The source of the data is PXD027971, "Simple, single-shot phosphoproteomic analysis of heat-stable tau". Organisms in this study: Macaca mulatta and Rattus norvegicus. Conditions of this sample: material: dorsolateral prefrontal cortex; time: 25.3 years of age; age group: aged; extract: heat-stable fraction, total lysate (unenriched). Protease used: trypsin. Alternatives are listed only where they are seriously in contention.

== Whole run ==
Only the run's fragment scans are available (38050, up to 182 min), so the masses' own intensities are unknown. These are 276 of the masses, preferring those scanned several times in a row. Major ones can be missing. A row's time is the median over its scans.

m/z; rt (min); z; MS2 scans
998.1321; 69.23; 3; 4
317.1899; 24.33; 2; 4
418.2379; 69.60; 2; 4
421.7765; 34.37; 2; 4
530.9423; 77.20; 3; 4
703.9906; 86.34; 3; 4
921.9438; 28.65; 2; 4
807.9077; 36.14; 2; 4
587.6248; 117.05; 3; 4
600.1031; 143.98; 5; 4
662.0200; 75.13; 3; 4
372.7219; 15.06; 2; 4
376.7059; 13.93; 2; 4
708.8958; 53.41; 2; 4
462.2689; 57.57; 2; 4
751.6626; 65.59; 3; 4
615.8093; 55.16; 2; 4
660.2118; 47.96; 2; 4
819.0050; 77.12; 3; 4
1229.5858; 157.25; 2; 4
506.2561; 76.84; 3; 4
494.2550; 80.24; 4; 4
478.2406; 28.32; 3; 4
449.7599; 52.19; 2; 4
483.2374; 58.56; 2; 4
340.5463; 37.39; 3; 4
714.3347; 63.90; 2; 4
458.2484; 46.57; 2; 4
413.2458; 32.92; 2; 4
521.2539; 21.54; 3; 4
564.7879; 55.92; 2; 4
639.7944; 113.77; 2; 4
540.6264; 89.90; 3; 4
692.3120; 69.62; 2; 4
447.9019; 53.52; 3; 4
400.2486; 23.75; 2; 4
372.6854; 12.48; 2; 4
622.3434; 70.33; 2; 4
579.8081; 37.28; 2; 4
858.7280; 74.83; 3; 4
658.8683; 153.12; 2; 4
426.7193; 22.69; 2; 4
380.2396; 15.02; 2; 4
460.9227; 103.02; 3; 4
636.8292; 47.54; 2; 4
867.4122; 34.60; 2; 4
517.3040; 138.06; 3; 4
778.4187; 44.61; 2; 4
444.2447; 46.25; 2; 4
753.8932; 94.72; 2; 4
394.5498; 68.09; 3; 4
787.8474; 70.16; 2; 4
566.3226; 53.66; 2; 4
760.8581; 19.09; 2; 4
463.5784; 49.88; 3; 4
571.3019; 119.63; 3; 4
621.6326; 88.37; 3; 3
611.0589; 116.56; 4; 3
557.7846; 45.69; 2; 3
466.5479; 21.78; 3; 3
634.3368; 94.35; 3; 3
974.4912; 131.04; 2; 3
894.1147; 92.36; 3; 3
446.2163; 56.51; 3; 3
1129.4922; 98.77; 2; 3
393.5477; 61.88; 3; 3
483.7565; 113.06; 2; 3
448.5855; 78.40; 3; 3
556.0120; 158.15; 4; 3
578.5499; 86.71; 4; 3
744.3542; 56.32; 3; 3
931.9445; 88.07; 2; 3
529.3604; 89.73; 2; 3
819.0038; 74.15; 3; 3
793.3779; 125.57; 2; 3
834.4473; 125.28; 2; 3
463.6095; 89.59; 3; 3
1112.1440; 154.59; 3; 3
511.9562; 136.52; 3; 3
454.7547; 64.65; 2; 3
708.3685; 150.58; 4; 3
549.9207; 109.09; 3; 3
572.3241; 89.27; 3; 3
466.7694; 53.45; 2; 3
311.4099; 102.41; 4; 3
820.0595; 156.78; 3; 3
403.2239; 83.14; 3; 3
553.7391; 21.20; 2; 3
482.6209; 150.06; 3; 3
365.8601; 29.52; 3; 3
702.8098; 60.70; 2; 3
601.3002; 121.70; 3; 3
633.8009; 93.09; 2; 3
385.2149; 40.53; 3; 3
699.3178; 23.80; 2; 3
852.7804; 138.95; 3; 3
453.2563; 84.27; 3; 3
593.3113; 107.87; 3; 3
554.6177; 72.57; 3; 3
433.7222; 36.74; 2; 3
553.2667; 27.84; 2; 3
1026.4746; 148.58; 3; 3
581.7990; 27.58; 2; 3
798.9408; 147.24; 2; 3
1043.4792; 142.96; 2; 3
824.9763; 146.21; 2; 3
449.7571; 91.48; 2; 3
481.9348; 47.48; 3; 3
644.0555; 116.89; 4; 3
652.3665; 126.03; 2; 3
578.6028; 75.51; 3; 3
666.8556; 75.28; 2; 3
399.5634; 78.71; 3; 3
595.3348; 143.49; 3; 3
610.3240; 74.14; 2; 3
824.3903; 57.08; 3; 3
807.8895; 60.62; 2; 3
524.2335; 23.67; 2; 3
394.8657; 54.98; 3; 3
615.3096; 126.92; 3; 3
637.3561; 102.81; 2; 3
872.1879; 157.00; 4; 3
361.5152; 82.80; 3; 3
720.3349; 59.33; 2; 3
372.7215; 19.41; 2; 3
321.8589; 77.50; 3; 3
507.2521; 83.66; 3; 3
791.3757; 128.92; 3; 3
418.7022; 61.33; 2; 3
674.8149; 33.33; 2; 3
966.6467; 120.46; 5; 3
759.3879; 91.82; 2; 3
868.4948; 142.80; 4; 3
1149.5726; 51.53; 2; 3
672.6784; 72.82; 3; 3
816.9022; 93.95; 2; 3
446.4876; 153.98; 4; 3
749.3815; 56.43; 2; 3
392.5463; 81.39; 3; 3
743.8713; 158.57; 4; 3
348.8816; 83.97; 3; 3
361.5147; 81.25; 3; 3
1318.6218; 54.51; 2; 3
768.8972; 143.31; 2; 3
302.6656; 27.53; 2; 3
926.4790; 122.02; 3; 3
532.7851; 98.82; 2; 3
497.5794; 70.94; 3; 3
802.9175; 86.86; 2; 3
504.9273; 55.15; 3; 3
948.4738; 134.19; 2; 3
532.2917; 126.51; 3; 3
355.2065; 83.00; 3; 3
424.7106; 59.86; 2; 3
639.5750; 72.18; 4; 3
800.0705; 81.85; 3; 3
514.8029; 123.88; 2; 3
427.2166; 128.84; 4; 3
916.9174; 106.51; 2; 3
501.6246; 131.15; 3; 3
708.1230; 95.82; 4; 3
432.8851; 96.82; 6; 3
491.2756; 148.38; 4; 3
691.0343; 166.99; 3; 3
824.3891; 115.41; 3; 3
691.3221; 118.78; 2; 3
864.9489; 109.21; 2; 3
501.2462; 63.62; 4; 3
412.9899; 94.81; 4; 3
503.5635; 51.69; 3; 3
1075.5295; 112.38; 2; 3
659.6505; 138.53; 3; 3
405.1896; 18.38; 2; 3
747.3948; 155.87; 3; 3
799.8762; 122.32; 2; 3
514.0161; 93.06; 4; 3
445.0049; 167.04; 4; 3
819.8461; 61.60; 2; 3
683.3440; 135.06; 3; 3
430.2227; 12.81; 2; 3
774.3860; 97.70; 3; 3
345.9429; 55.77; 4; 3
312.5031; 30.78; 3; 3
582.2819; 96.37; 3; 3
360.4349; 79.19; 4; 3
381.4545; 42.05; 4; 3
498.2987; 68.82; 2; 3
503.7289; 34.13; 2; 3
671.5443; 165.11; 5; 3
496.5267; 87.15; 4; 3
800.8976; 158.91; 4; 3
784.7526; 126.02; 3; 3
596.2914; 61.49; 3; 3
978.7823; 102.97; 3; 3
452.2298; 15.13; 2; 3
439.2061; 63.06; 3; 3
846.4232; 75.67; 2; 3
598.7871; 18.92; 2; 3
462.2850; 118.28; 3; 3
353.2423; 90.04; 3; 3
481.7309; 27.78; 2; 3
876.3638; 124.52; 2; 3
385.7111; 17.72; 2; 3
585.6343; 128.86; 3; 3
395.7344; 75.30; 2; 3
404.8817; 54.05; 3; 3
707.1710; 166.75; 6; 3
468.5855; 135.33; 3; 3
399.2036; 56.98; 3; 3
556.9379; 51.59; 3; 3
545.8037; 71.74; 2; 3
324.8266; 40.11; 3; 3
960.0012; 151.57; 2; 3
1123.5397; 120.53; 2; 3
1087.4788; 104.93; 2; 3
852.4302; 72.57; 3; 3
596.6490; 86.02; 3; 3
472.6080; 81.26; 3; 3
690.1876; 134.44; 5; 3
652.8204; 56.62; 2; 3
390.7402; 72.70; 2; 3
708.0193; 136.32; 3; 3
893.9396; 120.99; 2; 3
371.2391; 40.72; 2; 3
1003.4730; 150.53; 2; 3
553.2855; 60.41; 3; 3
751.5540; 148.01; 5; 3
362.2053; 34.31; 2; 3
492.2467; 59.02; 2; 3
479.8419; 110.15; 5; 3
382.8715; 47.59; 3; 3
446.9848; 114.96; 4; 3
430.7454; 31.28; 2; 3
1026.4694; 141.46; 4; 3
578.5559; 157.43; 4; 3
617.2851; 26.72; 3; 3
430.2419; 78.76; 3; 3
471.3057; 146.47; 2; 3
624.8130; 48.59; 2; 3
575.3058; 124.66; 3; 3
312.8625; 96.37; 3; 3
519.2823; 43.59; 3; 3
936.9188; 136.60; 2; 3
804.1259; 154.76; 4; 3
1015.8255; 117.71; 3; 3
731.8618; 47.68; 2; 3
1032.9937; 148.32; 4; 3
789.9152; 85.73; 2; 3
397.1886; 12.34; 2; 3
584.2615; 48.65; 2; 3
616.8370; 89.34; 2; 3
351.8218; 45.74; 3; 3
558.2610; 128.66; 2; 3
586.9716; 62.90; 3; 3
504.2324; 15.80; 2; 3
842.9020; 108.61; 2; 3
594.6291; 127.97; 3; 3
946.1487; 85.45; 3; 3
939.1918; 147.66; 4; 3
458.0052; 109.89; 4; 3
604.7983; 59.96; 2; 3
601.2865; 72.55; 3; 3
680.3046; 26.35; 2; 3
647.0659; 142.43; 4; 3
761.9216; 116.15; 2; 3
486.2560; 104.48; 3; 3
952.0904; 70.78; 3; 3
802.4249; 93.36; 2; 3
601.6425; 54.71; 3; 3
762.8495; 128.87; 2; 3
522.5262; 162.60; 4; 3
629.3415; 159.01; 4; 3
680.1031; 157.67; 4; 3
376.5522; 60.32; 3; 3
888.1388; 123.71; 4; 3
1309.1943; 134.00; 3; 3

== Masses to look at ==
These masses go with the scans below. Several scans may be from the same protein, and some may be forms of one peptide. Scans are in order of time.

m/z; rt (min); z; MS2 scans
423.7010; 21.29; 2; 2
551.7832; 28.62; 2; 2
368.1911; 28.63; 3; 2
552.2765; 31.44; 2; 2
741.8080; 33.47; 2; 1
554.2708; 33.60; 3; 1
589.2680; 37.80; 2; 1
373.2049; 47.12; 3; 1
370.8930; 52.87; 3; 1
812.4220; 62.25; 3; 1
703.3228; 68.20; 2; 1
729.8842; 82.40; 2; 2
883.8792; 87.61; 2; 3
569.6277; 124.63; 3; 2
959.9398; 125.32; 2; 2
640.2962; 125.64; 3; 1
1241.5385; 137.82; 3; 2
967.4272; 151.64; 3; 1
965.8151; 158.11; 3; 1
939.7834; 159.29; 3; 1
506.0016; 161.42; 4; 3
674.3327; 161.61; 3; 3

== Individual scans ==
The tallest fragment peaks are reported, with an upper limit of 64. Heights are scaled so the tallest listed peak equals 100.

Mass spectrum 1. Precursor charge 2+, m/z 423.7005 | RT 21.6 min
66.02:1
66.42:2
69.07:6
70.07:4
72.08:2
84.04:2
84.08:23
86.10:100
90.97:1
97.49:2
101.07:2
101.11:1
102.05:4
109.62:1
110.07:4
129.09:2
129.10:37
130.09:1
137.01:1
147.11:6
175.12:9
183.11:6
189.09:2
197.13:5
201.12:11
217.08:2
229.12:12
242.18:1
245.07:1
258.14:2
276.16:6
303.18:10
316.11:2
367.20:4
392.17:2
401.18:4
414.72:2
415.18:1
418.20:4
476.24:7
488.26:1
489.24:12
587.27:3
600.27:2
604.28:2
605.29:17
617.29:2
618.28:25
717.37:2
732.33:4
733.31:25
Suggested sequence: IDEAN(deam)QR
Certainty: 95%
Close rivals: IDEANQ(deam)R [5%]
The doubt is over which residue is modified.
Explained peaks under the best match:
175.12	y1
303.18	y2
418.20	y3
489.24	y4
618.28	y5
733.31	y6
229.12	b2
401.18	y3-NH3
600.27	y5-H2O
201.12	a2
415.18	precursor-NH3++
217.08	int DE-CO
245.07	int DE
316.11	int DEA
84.04	immonium E-H2O
86.10	immonium L/I
101.07	immonium Q
102.05	immonium E

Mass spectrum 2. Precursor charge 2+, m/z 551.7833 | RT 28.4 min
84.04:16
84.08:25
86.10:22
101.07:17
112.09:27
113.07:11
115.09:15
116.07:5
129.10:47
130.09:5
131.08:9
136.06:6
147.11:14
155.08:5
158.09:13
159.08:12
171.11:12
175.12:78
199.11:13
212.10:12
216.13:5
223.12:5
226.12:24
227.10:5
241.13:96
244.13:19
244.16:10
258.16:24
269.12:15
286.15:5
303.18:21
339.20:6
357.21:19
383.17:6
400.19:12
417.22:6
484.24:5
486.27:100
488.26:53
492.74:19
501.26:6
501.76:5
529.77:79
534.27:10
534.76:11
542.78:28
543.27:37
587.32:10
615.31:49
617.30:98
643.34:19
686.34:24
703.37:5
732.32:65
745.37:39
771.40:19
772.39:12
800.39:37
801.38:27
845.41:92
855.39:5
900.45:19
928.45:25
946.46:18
Suggested sequence: TRIDEANQR
Certainty: 99%
Explained peaks:
175.12	y1
303.18	y2
417.22	y3
488.26	y4
617.30	y5
732.32	y6
845.41	y7
501.26	y8++
258.16	b2
486.27	b4
615.31	b5
686.34	b6
800.39	b7
928.45	b8
158.09	y1-NH3
286.15	y2-NH3
400.19	y3-NH3
492.74	y8-NH3++
241.13	b2-NH3
587.32	a5
772.39	a7
900.45	a8
542.78	precursor-H2O++
543.27	precursor-NH3++
84.04	immonium E-H2O
86.10	immonium L/I
101.07	immonium Q
112.09	immonium R-NH3

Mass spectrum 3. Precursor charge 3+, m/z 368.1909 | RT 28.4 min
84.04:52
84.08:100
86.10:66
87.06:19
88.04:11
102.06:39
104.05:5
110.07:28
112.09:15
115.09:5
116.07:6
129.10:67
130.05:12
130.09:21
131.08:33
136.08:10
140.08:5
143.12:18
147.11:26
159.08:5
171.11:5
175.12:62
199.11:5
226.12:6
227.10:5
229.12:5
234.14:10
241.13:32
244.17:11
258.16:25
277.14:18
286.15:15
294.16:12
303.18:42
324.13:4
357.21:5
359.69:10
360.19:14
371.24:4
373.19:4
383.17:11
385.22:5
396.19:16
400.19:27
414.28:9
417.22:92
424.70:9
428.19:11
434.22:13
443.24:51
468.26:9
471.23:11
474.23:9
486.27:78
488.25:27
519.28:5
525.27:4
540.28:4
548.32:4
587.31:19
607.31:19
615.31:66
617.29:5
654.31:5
Same neutral mass as scan 2, at another charge and at about the same time. Shared peaks include that scan's b2, b4, b5, y1, y2, y3 and y4.
Suggested sequence: TRIDEANQR
Certainty: 99%
Explained peaks:
175.12	y1
303.18	y2
417.22	y3
488.25	y4
258.16	b2
371.24	b3
486.27	b4
615.31	b5
286.15	y2-NH3
400.19	y3-NH3
471.23	y4-NH3
241.13	b2-NH3
468.26	b4-H2O
587.31	a5
229.12	int ID
385.22	int RID
84.04	immonium E-H2O
86.10	immonium L/I
87.06	immonium N
88.04	immonium D
102.06	immonium E
112.09	immonium R-NH3

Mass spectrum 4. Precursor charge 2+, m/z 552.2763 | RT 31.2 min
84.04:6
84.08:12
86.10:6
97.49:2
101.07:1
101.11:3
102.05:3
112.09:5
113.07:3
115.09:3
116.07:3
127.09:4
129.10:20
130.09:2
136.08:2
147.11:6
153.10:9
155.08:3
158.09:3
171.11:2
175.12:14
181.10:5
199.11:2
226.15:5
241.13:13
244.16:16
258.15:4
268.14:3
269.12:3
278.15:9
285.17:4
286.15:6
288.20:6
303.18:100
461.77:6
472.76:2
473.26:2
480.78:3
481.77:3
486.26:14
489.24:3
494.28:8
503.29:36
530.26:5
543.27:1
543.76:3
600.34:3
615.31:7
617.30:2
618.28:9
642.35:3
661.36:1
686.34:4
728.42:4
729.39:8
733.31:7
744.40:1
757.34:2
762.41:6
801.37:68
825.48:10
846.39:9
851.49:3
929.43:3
Compared with scan 2, the neutral mass is about 0.99 Da heavier. Shared peaks include that scan's b2, b4, b5, b6, y1 and y2. Moved by the same mass: scan 2's b7 to 801.37, b8 to 929.43, y4 to 489.24, y5 to 618.28, y6 to 733.31.
Suggested sequence: TRIDEAN(deam)QR
Certainty: 99%
Explained peaks:
175.12	y1
303.18	y2
489.24	y4
618.28	y5
733.31	y6
846.39	y7
258.15	b2
486.26	b4
615.31	b5
686.34	b6
801.37	b7
929.43	b8
158.09	y1-NH3
285.17	y2-H2O
286.15	y2-NH3
241.13	b2-NH3
543.27	precursor-H2O++
543.76	precursor-NH3++
84.04	immonium E-H2O
86.10	immonium L/I
101.07	immonium Q
102.05	immonium E
112.09	immonium R-NH3

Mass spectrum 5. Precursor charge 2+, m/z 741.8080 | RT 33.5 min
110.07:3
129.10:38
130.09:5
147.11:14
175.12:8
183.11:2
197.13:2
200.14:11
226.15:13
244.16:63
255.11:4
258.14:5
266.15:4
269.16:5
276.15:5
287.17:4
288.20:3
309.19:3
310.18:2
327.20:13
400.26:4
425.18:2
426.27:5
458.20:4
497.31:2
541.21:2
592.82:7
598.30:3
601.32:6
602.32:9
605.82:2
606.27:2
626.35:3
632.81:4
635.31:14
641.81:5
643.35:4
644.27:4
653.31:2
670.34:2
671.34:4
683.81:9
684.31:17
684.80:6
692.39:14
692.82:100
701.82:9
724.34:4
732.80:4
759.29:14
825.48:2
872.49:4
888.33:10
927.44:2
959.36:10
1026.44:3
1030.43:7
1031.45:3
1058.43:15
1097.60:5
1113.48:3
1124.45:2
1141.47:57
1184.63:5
Suggested sequence: DRGEGEDEAVT(ph)PK
Certainty: 99%
Explained peaks:
147.11	y1
244.16	y2
425.18	y3
724.34	y6
684.31	y12++
458.20	b4
644.27	b6
759.29	b7
888.33	b8
959.36	b9
1058.43	b10
129.10	y1-H2O
130.09	y1-NH3
226.15	y2-H2O
327.20	y3-H3PO4
426.27	y4-H3PO4
497.31	y5-H3PO4
626.35	y6-H3PO4
927.44	y9-H3PO4
1113.48	y11-H3PO4
635.31	y12-H3PO4++
255.11	b2-NH3
1141.47	b11-H3PO4
692.82	precursor-H3PO4++
732.80	precursor-H2O++

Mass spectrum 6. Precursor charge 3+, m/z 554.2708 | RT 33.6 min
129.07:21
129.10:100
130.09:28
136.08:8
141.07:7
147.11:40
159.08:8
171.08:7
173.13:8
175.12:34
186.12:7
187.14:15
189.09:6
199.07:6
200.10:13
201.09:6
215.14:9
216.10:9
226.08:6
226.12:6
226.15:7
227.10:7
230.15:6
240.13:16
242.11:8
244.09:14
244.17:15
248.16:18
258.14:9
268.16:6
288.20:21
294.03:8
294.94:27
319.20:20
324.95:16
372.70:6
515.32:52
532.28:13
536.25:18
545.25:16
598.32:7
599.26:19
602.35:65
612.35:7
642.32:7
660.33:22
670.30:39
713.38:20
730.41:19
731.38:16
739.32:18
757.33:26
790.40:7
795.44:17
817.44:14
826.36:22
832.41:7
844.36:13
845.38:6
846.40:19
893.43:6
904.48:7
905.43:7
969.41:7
Suggested sequence: KPEEDASSSQSPVATK
Certainty: 99%
Explained peaks:
147.11	y1
248.16	y2
319.20	y3
515.32	y5
602.35	y6
730.41	y7
817.44	y8
904.48	y9
226.15	b2
599.26	b5
670.30	b6
757.33	b7
844.36	b8
129.10	y1-H2O
130.09	y1-NH3
230.15	y2-H2O
713.38	y7-NH3
739.32	b7-H2O
826.36	b8-H2O
141.07	int AS-H2O
159.08	int AS
216.10	int SQ
227.10	int PE
268.16	int PVA

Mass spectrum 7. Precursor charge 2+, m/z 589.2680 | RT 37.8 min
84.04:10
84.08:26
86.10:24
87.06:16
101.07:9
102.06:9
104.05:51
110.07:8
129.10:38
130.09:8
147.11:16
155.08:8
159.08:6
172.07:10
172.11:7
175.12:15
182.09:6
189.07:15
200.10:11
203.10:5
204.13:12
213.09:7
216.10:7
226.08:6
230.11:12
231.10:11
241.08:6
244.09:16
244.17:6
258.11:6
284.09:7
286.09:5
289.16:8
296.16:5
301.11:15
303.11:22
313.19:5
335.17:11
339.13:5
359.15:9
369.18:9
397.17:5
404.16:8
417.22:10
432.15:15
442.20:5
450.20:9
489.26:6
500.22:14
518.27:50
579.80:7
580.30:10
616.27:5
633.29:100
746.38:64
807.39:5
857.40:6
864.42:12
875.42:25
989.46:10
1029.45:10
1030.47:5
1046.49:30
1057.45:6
Suggested sequence: MGNEIDTQNR
Certainty: 99%
Explained peaks:
175.12	y1
289.16	y2
417.22	y3
518.27	y4
633.29	y5
746.38	y6
875.42	y7
989.46	y8
1046.49	y9
189.07	b2
303.11	b3
432.15	b4
616.27	y5-NH3
857.40	y7-H2O
1029.45	y9-NH3
286.09	b3-NH3
404.16	a4
172.07	int GN
216.10	int NE-CO
226.08	int NE-H2O
230.11	int TQ
244.09	int NE
301.11	int GNE
84.04	immonium E-H2O
86.10	immonium L/I
87.06	immonium N
101.07	immonium Q
102.06	immonium E
104.05	immonium M

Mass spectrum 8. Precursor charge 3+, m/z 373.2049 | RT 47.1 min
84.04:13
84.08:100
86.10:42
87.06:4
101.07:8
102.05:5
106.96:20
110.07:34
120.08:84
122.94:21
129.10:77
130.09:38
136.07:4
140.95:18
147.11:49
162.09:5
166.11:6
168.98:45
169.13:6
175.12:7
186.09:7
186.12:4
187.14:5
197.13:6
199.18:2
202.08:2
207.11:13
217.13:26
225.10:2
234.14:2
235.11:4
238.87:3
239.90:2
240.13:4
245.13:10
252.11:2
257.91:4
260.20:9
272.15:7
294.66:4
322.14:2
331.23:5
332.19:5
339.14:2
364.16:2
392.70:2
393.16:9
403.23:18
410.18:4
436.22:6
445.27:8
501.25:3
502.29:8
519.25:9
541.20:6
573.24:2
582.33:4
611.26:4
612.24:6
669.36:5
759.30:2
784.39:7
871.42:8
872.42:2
Suggested sequence: GKDAFPVAGQK
Certainty: 99%
Explained peaks:
147.11	y1
332.19	y3
403.23	y4
502.29	y5
186.12	b2
519.25	b5
129.10	y1-H2O
130.09	y1-NH3
501.25	b5-H2O
84.04	immonium Q-NH3
84.08	immonium K-NH3
101.07	immonium Q
120.08	immonium F
Probable co-eluting peptide: PFSNSHNALK [z=3] - b2 245.13, y2 260.20, y3 331.23, y4 445.27, y5 582.33, y6 669.36

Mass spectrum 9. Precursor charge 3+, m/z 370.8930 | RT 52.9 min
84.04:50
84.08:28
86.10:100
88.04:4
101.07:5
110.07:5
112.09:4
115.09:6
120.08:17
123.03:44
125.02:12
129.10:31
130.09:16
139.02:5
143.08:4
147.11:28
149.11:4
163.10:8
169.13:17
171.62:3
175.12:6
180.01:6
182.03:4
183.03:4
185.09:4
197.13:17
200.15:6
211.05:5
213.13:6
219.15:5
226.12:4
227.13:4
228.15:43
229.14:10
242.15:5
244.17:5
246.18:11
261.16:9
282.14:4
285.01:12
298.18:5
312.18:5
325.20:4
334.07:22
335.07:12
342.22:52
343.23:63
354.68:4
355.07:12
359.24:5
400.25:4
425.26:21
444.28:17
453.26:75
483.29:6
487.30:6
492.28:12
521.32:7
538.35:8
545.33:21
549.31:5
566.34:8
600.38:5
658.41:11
Suggested sequence: RAPQITTPVK
Certainty: 99%
Explained peaks:
147.11	y1
246.18	y2
343.23	y3
444.28	y4
545.33	y5
658.41	y6
228.15	b2
325.20	b3
163.10	b3++
453.26	b4
227.13	b4++
566.34	b5
129.10	y1-H2O
130.09	y1-NH3
549.31	b5-NH3
200.15	a2
425.26	a4
169.13	int PV-CO
197.13	int PV
226.12	int PQ
242.15	int QI
298.18	int TPV
84.04	immonium Q-NH3
84.08	immonium K-NH3
86.10	immonium L/I
101.07	immonium Q
112.09	immonium R-NH3

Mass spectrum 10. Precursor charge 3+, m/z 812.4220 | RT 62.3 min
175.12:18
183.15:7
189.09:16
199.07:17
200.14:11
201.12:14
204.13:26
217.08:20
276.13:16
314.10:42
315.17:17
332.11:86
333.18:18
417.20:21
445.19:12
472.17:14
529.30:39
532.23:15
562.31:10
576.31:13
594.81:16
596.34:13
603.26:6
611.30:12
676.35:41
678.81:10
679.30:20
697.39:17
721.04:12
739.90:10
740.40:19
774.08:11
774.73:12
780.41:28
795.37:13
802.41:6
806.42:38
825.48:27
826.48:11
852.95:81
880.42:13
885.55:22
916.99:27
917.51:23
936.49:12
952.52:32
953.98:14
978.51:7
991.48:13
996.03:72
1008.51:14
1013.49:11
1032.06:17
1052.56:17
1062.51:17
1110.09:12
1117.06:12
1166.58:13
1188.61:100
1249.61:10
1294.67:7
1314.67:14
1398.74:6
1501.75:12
Suggested sequence: DTDISAKPEGVREPDKPAPVEGK
Certainty: 99%
Explained peaks:
204.13	y2
333.18	y3
529.30	y5
697.39	y7
825.48	y8
739.90	y14++
852.95	y16++
916.99	y17++
952.52	y18++
996.03	y19++
1052.56	y20++
1110.09	y21++
740.40	y21+++
774.08	y22+++
217.08	b2
332.11	b3
445.19	b4
532.23	b5
603.26	b6
953.98	b18++
315.17	y3-H2O
199.07	b2-H2O
314.10	b3-H2O
189.09	a2
417.20	a4
806.42	precursor-H2O+++
200.14	int AK
201.12	int IS

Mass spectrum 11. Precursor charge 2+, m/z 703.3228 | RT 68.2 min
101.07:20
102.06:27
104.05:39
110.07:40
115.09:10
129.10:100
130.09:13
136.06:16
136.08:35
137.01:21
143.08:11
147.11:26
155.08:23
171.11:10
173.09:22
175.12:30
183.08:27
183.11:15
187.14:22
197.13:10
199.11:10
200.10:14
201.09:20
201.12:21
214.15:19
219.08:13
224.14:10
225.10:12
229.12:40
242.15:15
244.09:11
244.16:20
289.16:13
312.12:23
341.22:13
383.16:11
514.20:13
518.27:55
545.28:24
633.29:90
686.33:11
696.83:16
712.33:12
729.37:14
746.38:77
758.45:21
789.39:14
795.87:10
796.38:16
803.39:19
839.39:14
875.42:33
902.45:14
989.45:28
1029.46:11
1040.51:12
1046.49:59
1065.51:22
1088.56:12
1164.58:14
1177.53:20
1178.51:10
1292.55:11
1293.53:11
Compared with scan 7, the neutral mass is about 228.11 Da heavier. Shared peaks include scan 7's y1, y2, y4, y5, y6, y7, y8 and y9.
Suggested sequence: LDMGNEIDTQNR
Certainty: 99%
Explained peaks:
175.12	y1
289.16	y2
518.27	y4
633.29	y5
746.38	y6
875.42	y7
989.45	y8
1046.49	y9
1177.53	y10
1292.55	y11
229.12	b2
1029.46	y9-NH3
514.20	b5-NH3
201.12	a2
101.07	immonium Q
102.06	immonium E
104.05	immonium M

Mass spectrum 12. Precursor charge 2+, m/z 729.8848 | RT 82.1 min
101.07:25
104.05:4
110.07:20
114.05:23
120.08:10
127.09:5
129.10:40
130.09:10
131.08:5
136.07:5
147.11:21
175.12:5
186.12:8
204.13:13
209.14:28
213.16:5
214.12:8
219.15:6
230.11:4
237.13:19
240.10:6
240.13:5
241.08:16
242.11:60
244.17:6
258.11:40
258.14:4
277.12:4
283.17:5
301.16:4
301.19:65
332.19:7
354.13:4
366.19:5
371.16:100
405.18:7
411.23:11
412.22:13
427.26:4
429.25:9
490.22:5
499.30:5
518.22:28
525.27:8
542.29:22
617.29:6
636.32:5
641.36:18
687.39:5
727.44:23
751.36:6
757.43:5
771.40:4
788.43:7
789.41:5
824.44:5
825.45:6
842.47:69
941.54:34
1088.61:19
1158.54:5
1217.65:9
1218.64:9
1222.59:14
Suggested sequence: APRGGLSKDSGTQGK
Certainty: 25%
Close rivals: EMLSGSQAPLLGQK [15%]
More than one peptide fits the precursor and some of the fragments.
Explained peaks under the best match:
147.11	y1
204.13	y2
332.19	y3
129.10	y1-H2O
130.09	y1-NH3
186.12	y2-H2O
101.07	immonium Q

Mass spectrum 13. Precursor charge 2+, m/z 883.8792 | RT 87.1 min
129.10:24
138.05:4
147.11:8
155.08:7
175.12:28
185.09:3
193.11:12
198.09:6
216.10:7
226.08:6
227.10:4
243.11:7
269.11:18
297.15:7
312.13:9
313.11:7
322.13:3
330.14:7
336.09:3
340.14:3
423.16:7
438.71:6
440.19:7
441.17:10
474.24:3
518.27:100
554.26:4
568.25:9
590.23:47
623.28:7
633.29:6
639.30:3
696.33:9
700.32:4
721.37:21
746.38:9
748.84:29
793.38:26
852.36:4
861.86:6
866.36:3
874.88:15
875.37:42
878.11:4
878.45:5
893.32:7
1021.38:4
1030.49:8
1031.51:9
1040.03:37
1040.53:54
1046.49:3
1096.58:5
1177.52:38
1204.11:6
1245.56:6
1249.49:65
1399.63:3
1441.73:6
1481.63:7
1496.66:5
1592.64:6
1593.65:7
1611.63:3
Against scan 11, the neutral mass is about 361.11 Da heavier. The peaks in common include scan 11's y1, y4, y5, y6, y9 and y10. Shifted by that mass: that scan's b2 to 590.23 (b5 here).
Suggested sequence: HMALDMGNEIDTQNR, carrying a sodium ion in place of a proton (+21.982 Da) at an undetermined site
Certainty: 90%
Explained peaks:
175.12	y1
518.27	y4
633.29	y5
746.38	y6
1046.49	y9
1177.52	y10
269.11	b2
340.14	b3
590.23	b5
1021.38	b9
1249.49	b11
1592.64	b14
1481.63	y13-NH3
322.13	b3-H2O
874.88	precursor-H2O++
875.37	precursor-NH3++
243.11	int QN
1593.65	b14 M+1

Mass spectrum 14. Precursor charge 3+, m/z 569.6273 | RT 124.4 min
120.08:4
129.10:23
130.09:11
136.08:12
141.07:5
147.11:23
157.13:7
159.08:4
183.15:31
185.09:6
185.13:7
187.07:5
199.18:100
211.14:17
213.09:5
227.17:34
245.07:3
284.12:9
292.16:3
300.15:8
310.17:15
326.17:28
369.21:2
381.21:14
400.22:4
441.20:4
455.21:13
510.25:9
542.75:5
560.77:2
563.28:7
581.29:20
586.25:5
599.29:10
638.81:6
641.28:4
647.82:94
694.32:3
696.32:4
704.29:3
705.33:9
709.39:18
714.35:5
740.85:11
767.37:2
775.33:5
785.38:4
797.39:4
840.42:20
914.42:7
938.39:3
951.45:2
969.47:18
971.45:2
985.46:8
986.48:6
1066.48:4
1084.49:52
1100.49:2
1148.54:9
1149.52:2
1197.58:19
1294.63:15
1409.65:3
Suggested sequence: ILADPLDEMKAEAYK
Certainty: 99%
Explained peaks:
147.11	y1
310.17	y2
381.21	y3
510.25	y4
581.29	y5
709.39	y6
840.42	y7
969.47	y8
1084.49	y9
542.75	y9++
1197.58	y10
599.29	y10++
1294.63	y11
647.82	y11++
1409.65	y12
705.33	y12++
740.85	y13++
797.39	y14++
227.17	b2
129.10	y1-H2O
130.09	y1-NH3
292.16	y2-H2O
563.28	y5-H2O
951.45	y8-H2O
1066.48	y9-H2O
638.81	y11-H2O++
696.32	y12-H2O++
199.18	a2
157.13	int LA-CO
159.08	int AD-CO
183.15	int PL-CO
185.09	int DP-CO
185.13	int LA
187.07	int AD
211.14	int PL
213.09	int DP
245.07	int DE
284.12	int ADP
300.15	int LAD
326.17	int DPL
400.22	int KAEA
441.20	int DPLD
455.21	int PLDE
586.25	int PLDEM
714.35	int PLDEMK
136.08	immonium Y

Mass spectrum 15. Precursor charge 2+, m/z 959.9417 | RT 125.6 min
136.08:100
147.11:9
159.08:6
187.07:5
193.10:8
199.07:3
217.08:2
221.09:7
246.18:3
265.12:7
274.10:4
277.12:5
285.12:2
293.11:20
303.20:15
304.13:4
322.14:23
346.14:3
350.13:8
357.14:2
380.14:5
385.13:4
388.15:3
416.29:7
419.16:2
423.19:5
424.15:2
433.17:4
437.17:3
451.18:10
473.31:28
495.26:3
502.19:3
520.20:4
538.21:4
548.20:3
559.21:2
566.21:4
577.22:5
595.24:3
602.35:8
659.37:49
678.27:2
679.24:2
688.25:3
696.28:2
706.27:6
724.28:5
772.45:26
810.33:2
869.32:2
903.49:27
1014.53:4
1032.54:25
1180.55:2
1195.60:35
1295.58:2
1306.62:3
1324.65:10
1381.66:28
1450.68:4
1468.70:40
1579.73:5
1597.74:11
Suggested sequence: TGYESGEYEMLGEGLGVK
Certainty: 99%
Explained peaks:
147.11	y1
246.18	y2
303.20	y3
416.29	y4
473.31	y5
602.35	y6
659.37	y7
772.45	y8
903.49	y9
1032.54	y10
1195.60	y11
1324.65	y12
1381.66	y13
1468.70	y14
1597.74	y15
159.08	b2
322.14	b3
451.18	b4
538.21	b5
595.24	b6
724.28	b7
1014.53	y10-H2O
1306.62	y12-H2O
1450.68	y14-H2O
1579.73	y15-H2O
304.13	b3-H2O
433.17	b4-H2O
520.20	b5-H2O
577.22	b6-H2O
706.27	b7-H2O
423.19	a4
696.28	a7
187.07	int GE
193.10	int GY-CO
199.07	int ES-H2O
217.08	int ES
221.09	int GY
265.12	int YE-CO
274.10	int ESG
293.11	int YE
350.13	int GYE
380.14	int YES
437.17	int GYES
136.08	immonium Y

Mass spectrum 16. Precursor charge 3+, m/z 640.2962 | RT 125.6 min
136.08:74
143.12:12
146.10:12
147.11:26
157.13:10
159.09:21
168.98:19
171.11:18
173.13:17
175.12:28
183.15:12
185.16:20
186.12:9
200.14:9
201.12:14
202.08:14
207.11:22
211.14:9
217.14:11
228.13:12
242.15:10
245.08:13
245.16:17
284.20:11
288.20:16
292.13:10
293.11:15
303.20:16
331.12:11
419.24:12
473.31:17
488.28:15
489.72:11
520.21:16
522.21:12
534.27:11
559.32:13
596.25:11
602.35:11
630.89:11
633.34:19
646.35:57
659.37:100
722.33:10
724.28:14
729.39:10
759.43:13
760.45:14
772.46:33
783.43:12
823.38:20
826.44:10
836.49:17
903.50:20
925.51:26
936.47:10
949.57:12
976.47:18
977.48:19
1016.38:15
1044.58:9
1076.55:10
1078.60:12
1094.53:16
Same neutral mass as scan 15, in a different charge state and at about the same time. Recurring here: scan 15's b7, y1, y3, y5, y6, y7, y8 and y9.
Suggested sequence: TGYESGEYEMLGEGLGVK
Certainty: 90%
Explained peaks:
147.11	y1
303.20	y3
473.31	y5
602.35	y6
659.37	y7
772.46	y8
903.50	y9
724.28	b7
1016.38	b9
520.21	b5-H2O
228.13	int GLG
136.08	immonium Y

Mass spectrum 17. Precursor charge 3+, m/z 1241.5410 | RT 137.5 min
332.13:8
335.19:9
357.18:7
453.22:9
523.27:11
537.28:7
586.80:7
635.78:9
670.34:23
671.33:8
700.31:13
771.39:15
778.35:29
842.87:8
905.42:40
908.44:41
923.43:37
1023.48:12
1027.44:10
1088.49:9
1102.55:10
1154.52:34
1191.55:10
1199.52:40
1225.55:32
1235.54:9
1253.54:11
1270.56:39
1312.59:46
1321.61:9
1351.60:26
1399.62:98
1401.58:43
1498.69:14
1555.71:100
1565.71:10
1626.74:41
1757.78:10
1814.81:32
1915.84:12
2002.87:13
Suggested sequence: EPGSGAARQS(ph)PVAMETASTGMAGVSSAMDHTFSTTSK
Certainty: 70%
Close rivals: EPGS(ph)GAARQSPVAMETASTGMAGVSSAMDHTFSTTSK [25%]
The doubt is over which residue is modified.
Explained peaks under the best match:
335.19	y3
523.27	y5
670.34	y6
771.39	y7
908.44	y8
1023.48	y9
1154.52	y10
1225.55	y11
1312.59	y12
1399.62	y13
700.31	y13++
1498.69	y14
1555.71	y15
778.35	y15++
1626.74	y16
1757.78	y17
1814.81	y18
1915.84	y19
2002.87	y20
1253.54	y25++
1351.60	y27++
923.43	b10-H3PO4
1199.52	b12-H2O
1270.56	b13-H2O
635.78	b13-H2O++
1321.61	b14-H3PO4
1401.58	b14-H2O
1235.54	precursor-H2O+++
332.13	int AME

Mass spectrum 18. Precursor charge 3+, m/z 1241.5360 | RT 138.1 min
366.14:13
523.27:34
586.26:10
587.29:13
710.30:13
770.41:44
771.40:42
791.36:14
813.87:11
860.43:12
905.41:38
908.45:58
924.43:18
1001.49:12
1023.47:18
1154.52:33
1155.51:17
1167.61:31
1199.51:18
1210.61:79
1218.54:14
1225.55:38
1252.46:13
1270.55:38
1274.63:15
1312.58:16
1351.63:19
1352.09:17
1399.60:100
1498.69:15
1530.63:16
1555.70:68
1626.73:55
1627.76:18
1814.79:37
Suggested sequence: EPGSGAARQS(ph)PVAMETASTGMAGVSSAMDHTFSTTSK
Certainty: 80%
Close rivals: EPGS(ph)GAARQSPVAMETASTGMAGVSSAMDHTFSTTSK [10%]
The doubt is over which residue is modified.
Explained peaks under the best match:
523.27	y5
771.40	y7
908.45	y8
1023.47	y9
1154.52	y10
1225.55	y11
1312.58	y12
1399.60	y13
1498.69	y14
1555.70	y15
1626.73	y16
813.87	y16++
1814.79	y18
1351.63	y27++
710.30	b14++
1627.76	y33-H3PO4++
1199.51	b12-H2O
1270.55	b13-H2O
1530.63	b15-H2O

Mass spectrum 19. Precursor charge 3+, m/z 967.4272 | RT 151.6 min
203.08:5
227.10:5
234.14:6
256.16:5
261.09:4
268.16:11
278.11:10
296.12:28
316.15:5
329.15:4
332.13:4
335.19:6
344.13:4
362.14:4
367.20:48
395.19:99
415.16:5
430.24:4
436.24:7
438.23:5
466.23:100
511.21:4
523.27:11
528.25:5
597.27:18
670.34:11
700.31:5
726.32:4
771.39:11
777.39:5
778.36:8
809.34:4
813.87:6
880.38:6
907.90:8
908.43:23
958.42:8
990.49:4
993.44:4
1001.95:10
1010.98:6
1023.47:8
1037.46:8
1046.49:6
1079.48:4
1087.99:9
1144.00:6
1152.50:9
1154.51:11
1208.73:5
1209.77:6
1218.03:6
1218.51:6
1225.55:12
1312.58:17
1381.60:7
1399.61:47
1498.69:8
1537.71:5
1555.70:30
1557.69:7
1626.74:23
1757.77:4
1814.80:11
Suggested sequence: (pyro)-QSPVAMETASTGMAGVSSAMDHTFSTTSK
Certainty: 99%
Explained peaks:
234.14	y2
335.19	y3
436.24	y4
523.27	y5
670.34	y6
771.39	y7
1023.47	y9
1154.51	y10
1225.55	y11
1312.58	y12
1399.61	y13
700.31	y13++
1498.69	y14
1555.70	y15
778.36	y15++
1626.74	y16
813.87	y16++
1757.77	y17
1814.80	y18
907.90	y18++
958.42	y19++
1001.95	y20++
1037.46	y21++
1087.99	y22++
1152.50	y23++
1218.03	y24++
296.12	b3
395.19	b4
466.23	b5
597.27	b6
726.32	b7
1381.60	y13-H2O
1079.48	y22-NH3++
1144.00	y23-NH3++
278.11	b3-H2O
809.34	b8-H2O
880.38	b9-H2O
367.20	a4
438.23	a5
203.08	int AM
261.09	int ME
268.16	int PVA
332.13	int AME
344.13	int MET-H2O
362.14	int MET
528.25	int PVAME

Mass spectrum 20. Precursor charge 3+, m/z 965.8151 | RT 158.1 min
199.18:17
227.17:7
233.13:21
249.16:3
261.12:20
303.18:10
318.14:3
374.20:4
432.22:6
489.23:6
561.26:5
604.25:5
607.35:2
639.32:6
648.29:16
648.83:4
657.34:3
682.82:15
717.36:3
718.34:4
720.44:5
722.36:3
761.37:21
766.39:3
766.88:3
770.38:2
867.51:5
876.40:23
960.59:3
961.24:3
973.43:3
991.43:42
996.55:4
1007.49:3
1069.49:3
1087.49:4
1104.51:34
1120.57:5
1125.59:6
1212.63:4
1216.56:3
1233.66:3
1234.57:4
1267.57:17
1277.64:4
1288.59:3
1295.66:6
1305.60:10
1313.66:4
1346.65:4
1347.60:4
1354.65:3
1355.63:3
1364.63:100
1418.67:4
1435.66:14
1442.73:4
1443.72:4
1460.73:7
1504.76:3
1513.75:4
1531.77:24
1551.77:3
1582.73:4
Suggested sequence: IIKDHLFEESTFAPYIDDLSEEQR
Certainty: 90%
Explained peaks:
303.18	y2
432.22	y3
561.26	y4
648.29	y5
761.37	y6
876.40	y7
991.43	y8
1104.51	y9
1267.57	y10
1364.63	y11
682.82	y11++
1435.66	y12
718.34	y12++
1582.73	y13
227.17	b2
607.35	b5
720.44	b6
867.51	b7
996.55	b8
1125.59	b9
1313.66	b11
657.34	b11++
1460.73	b12
1531.77	b13
766.39	b13++
1087.49	y9-NH3
1347.60	y11-NH3
1295.66	b11-H2O
1442.73	b12-H2O
1443.72	b12-NH3
722.36	b12-NH3++
1513.75	b13-H2O
1288.59	b22-NH3++
199.18	a2
233.13	int PY-CO
261.12	int PY
374.20	int PYI
489.23	int PYID
604.25	int PYIDD
766.88	b13++ M+1

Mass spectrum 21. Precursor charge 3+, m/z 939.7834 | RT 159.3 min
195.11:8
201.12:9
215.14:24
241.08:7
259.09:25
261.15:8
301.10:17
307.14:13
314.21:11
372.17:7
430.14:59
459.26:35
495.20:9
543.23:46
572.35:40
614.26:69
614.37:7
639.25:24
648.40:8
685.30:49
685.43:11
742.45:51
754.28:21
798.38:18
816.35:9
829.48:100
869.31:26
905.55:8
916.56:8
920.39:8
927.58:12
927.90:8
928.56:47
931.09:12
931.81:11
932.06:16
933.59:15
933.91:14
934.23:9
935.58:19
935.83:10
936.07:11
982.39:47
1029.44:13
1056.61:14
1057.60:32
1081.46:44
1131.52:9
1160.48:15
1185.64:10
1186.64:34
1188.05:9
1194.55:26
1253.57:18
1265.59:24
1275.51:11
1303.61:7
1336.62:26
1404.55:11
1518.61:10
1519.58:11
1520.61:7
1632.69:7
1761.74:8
Suggested sequence: VTNDARENEMDENLEQVSGIIGNLR as its M+1 isotope
Certainty: 40%
Close rivals: VTNDARENEMDENLEQ(deam)VSGIIGNLR [35%]; VTNDARENEMDEN(deam)LEQVSGIIGNLR [15%]
Explained peaks under the best match:
459.26	y4
572.35	y5
685.43	y6
742.45	y7
829.48	y8
928.56	y9
1056.61	y10
1185.64	y11
201.12	b2
1029.44	b9
1160.48	b10
1275.51	b11
1404.55	b12
1518.61	b13
816.35	b14++
1186.64	y11 M+1

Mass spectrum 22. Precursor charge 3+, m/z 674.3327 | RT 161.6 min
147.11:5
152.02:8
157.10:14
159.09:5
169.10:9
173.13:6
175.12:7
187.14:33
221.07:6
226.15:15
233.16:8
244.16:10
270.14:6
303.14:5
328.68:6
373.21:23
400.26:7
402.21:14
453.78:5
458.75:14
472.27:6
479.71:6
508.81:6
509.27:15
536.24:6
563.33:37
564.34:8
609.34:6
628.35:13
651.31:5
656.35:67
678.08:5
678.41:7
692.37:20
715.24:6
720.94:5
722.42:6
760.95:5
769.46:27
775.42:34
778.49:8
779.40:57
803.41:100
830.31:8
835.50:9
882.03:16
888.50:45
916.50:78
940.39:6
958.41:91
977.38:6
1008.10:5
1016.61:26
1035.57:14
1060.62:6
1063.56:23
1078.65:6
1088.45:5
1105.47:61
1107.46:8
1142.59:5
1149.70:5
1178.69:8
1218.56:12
Suggested sequence: FLLENSVLKMEY(ph)AEVR
Certainty: 80%
Explained peaks:
175.12	y1
977.38	y7
1105.47	y8
1218.56	y9
803.41	b7
916.50	b8
1088.45	y8-NH3
233.16	a2

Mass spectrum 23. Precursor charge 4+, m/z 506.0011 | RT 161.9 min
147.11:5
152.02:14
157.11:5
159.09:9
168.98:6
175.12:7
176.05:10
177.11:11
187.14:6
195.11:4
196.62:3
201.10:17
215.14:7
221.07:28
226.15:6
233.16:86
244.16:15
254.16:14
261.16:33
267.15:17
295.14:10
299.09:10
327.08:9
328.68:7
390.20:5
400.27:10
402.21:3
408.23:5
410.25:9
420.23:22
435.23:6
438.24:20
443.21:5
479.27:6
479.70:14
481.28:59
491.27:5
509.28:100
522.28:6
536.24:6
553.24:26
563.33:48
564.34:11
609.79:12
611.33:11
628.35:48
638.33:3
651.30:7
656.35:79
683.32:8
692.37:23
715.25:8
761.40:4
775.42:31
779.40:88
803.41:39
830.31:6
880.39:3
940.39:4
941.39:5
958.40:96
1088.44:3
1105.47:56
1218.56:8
Suggested sequence: FLLENSVLKMEY(ph)AEVR
Certainty: 90%
Explained peaks:
175.12	y1
1105.47	y8
553.24	y8++
1218.56	y9
609.79	y9++
261.16	b2
803.41	b7
157.11	y1-H2O
1088.44	y8-NH3
233.16	a2

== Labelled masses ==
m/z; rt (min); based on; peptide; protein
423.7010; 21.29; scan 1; IDEAN(deam)QR (site uncertain); SNAP25
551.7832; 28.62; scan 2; TRIDEANQR; SNAP25
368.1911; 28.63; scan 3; TRIDEANQR; SNAP25
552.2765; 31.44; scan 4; TRIDEAN(deam)QR; SNAP25
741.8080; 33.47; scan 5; DRGEGEDEAVT(ph)PK; RTN1
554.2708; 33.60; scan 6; KPEEDASSSQSPVATK; RTN1
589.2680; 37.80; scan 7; MGNEIDTQNR; SNAP25
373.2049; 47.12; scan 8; GKDAFPVAGQK; RAD23B
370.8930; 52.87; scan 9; RAPQITTPVK; RTN1
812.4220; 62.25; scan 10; DTDISAKPEGVREPDKPAPVEGK; RTN1
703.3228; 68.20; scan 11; LDMGNEIDTQNR; SNAP25
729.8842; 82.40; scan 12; APRGGLSKDSGTQGK (only a guess); -
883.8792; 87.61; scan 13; HMALDMGNEIDTQNR, carrying a sodium ion in place of a proton (+21.982 Da) at an undetermined site; SNAP25
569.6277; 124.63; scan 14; ILADPLDEMKAEAYK; RTN1
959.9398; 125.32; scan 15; TGYESGEYEMLGEGLGVK; DCTN2
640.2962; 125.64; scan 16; TGYESGEYEMLGEGLGVK; DCTN2
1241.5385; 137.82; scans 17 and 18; EPGSGAARQS(ph)PVAMETASTGMAGVSSAMDHTFSTTSK (site uncertain); RTN1
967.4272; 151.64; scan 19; (pyro)-QSPVAMETASTGMAGVSSAMDHTFSTTSK; RTN1
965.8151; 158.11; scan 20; IIKDHLFEESTFAPYIDDLSEEQR; RTN1
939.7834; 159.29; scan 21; VTNDARENEMDENLEQVSGIIGNLR as its M+1 isotope (modification uncertain); SNAP25
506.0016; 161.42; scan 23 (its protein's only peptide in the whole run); FLLENSVLKMEY(ph)AEVR; RABGGTA (rests on one peptide)
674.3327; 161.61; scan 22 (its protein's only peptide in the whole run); FLLENSVLKMEY(ph)AEVR (uncertain); RABGGTA, if the peptide is right (rests on one peptide)

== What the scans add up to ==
- Scans 1, 2, 3, 4, 7, 11, 13 and 21: 6 peptides of Synaptosomal-associated protein 25 (SNAP25, P60877). These scans cover residues 137-176 and 190-198 of its 206 residues.
- Scans 5, 6, 9, 10, 14, 17, 18, 19 and 20: 8 peptides of Reticulon (RTN1, I2CY00). These scans cover residues 24-36, 62-98, 181-195, 226-282 and 553-568 of its 776 residues.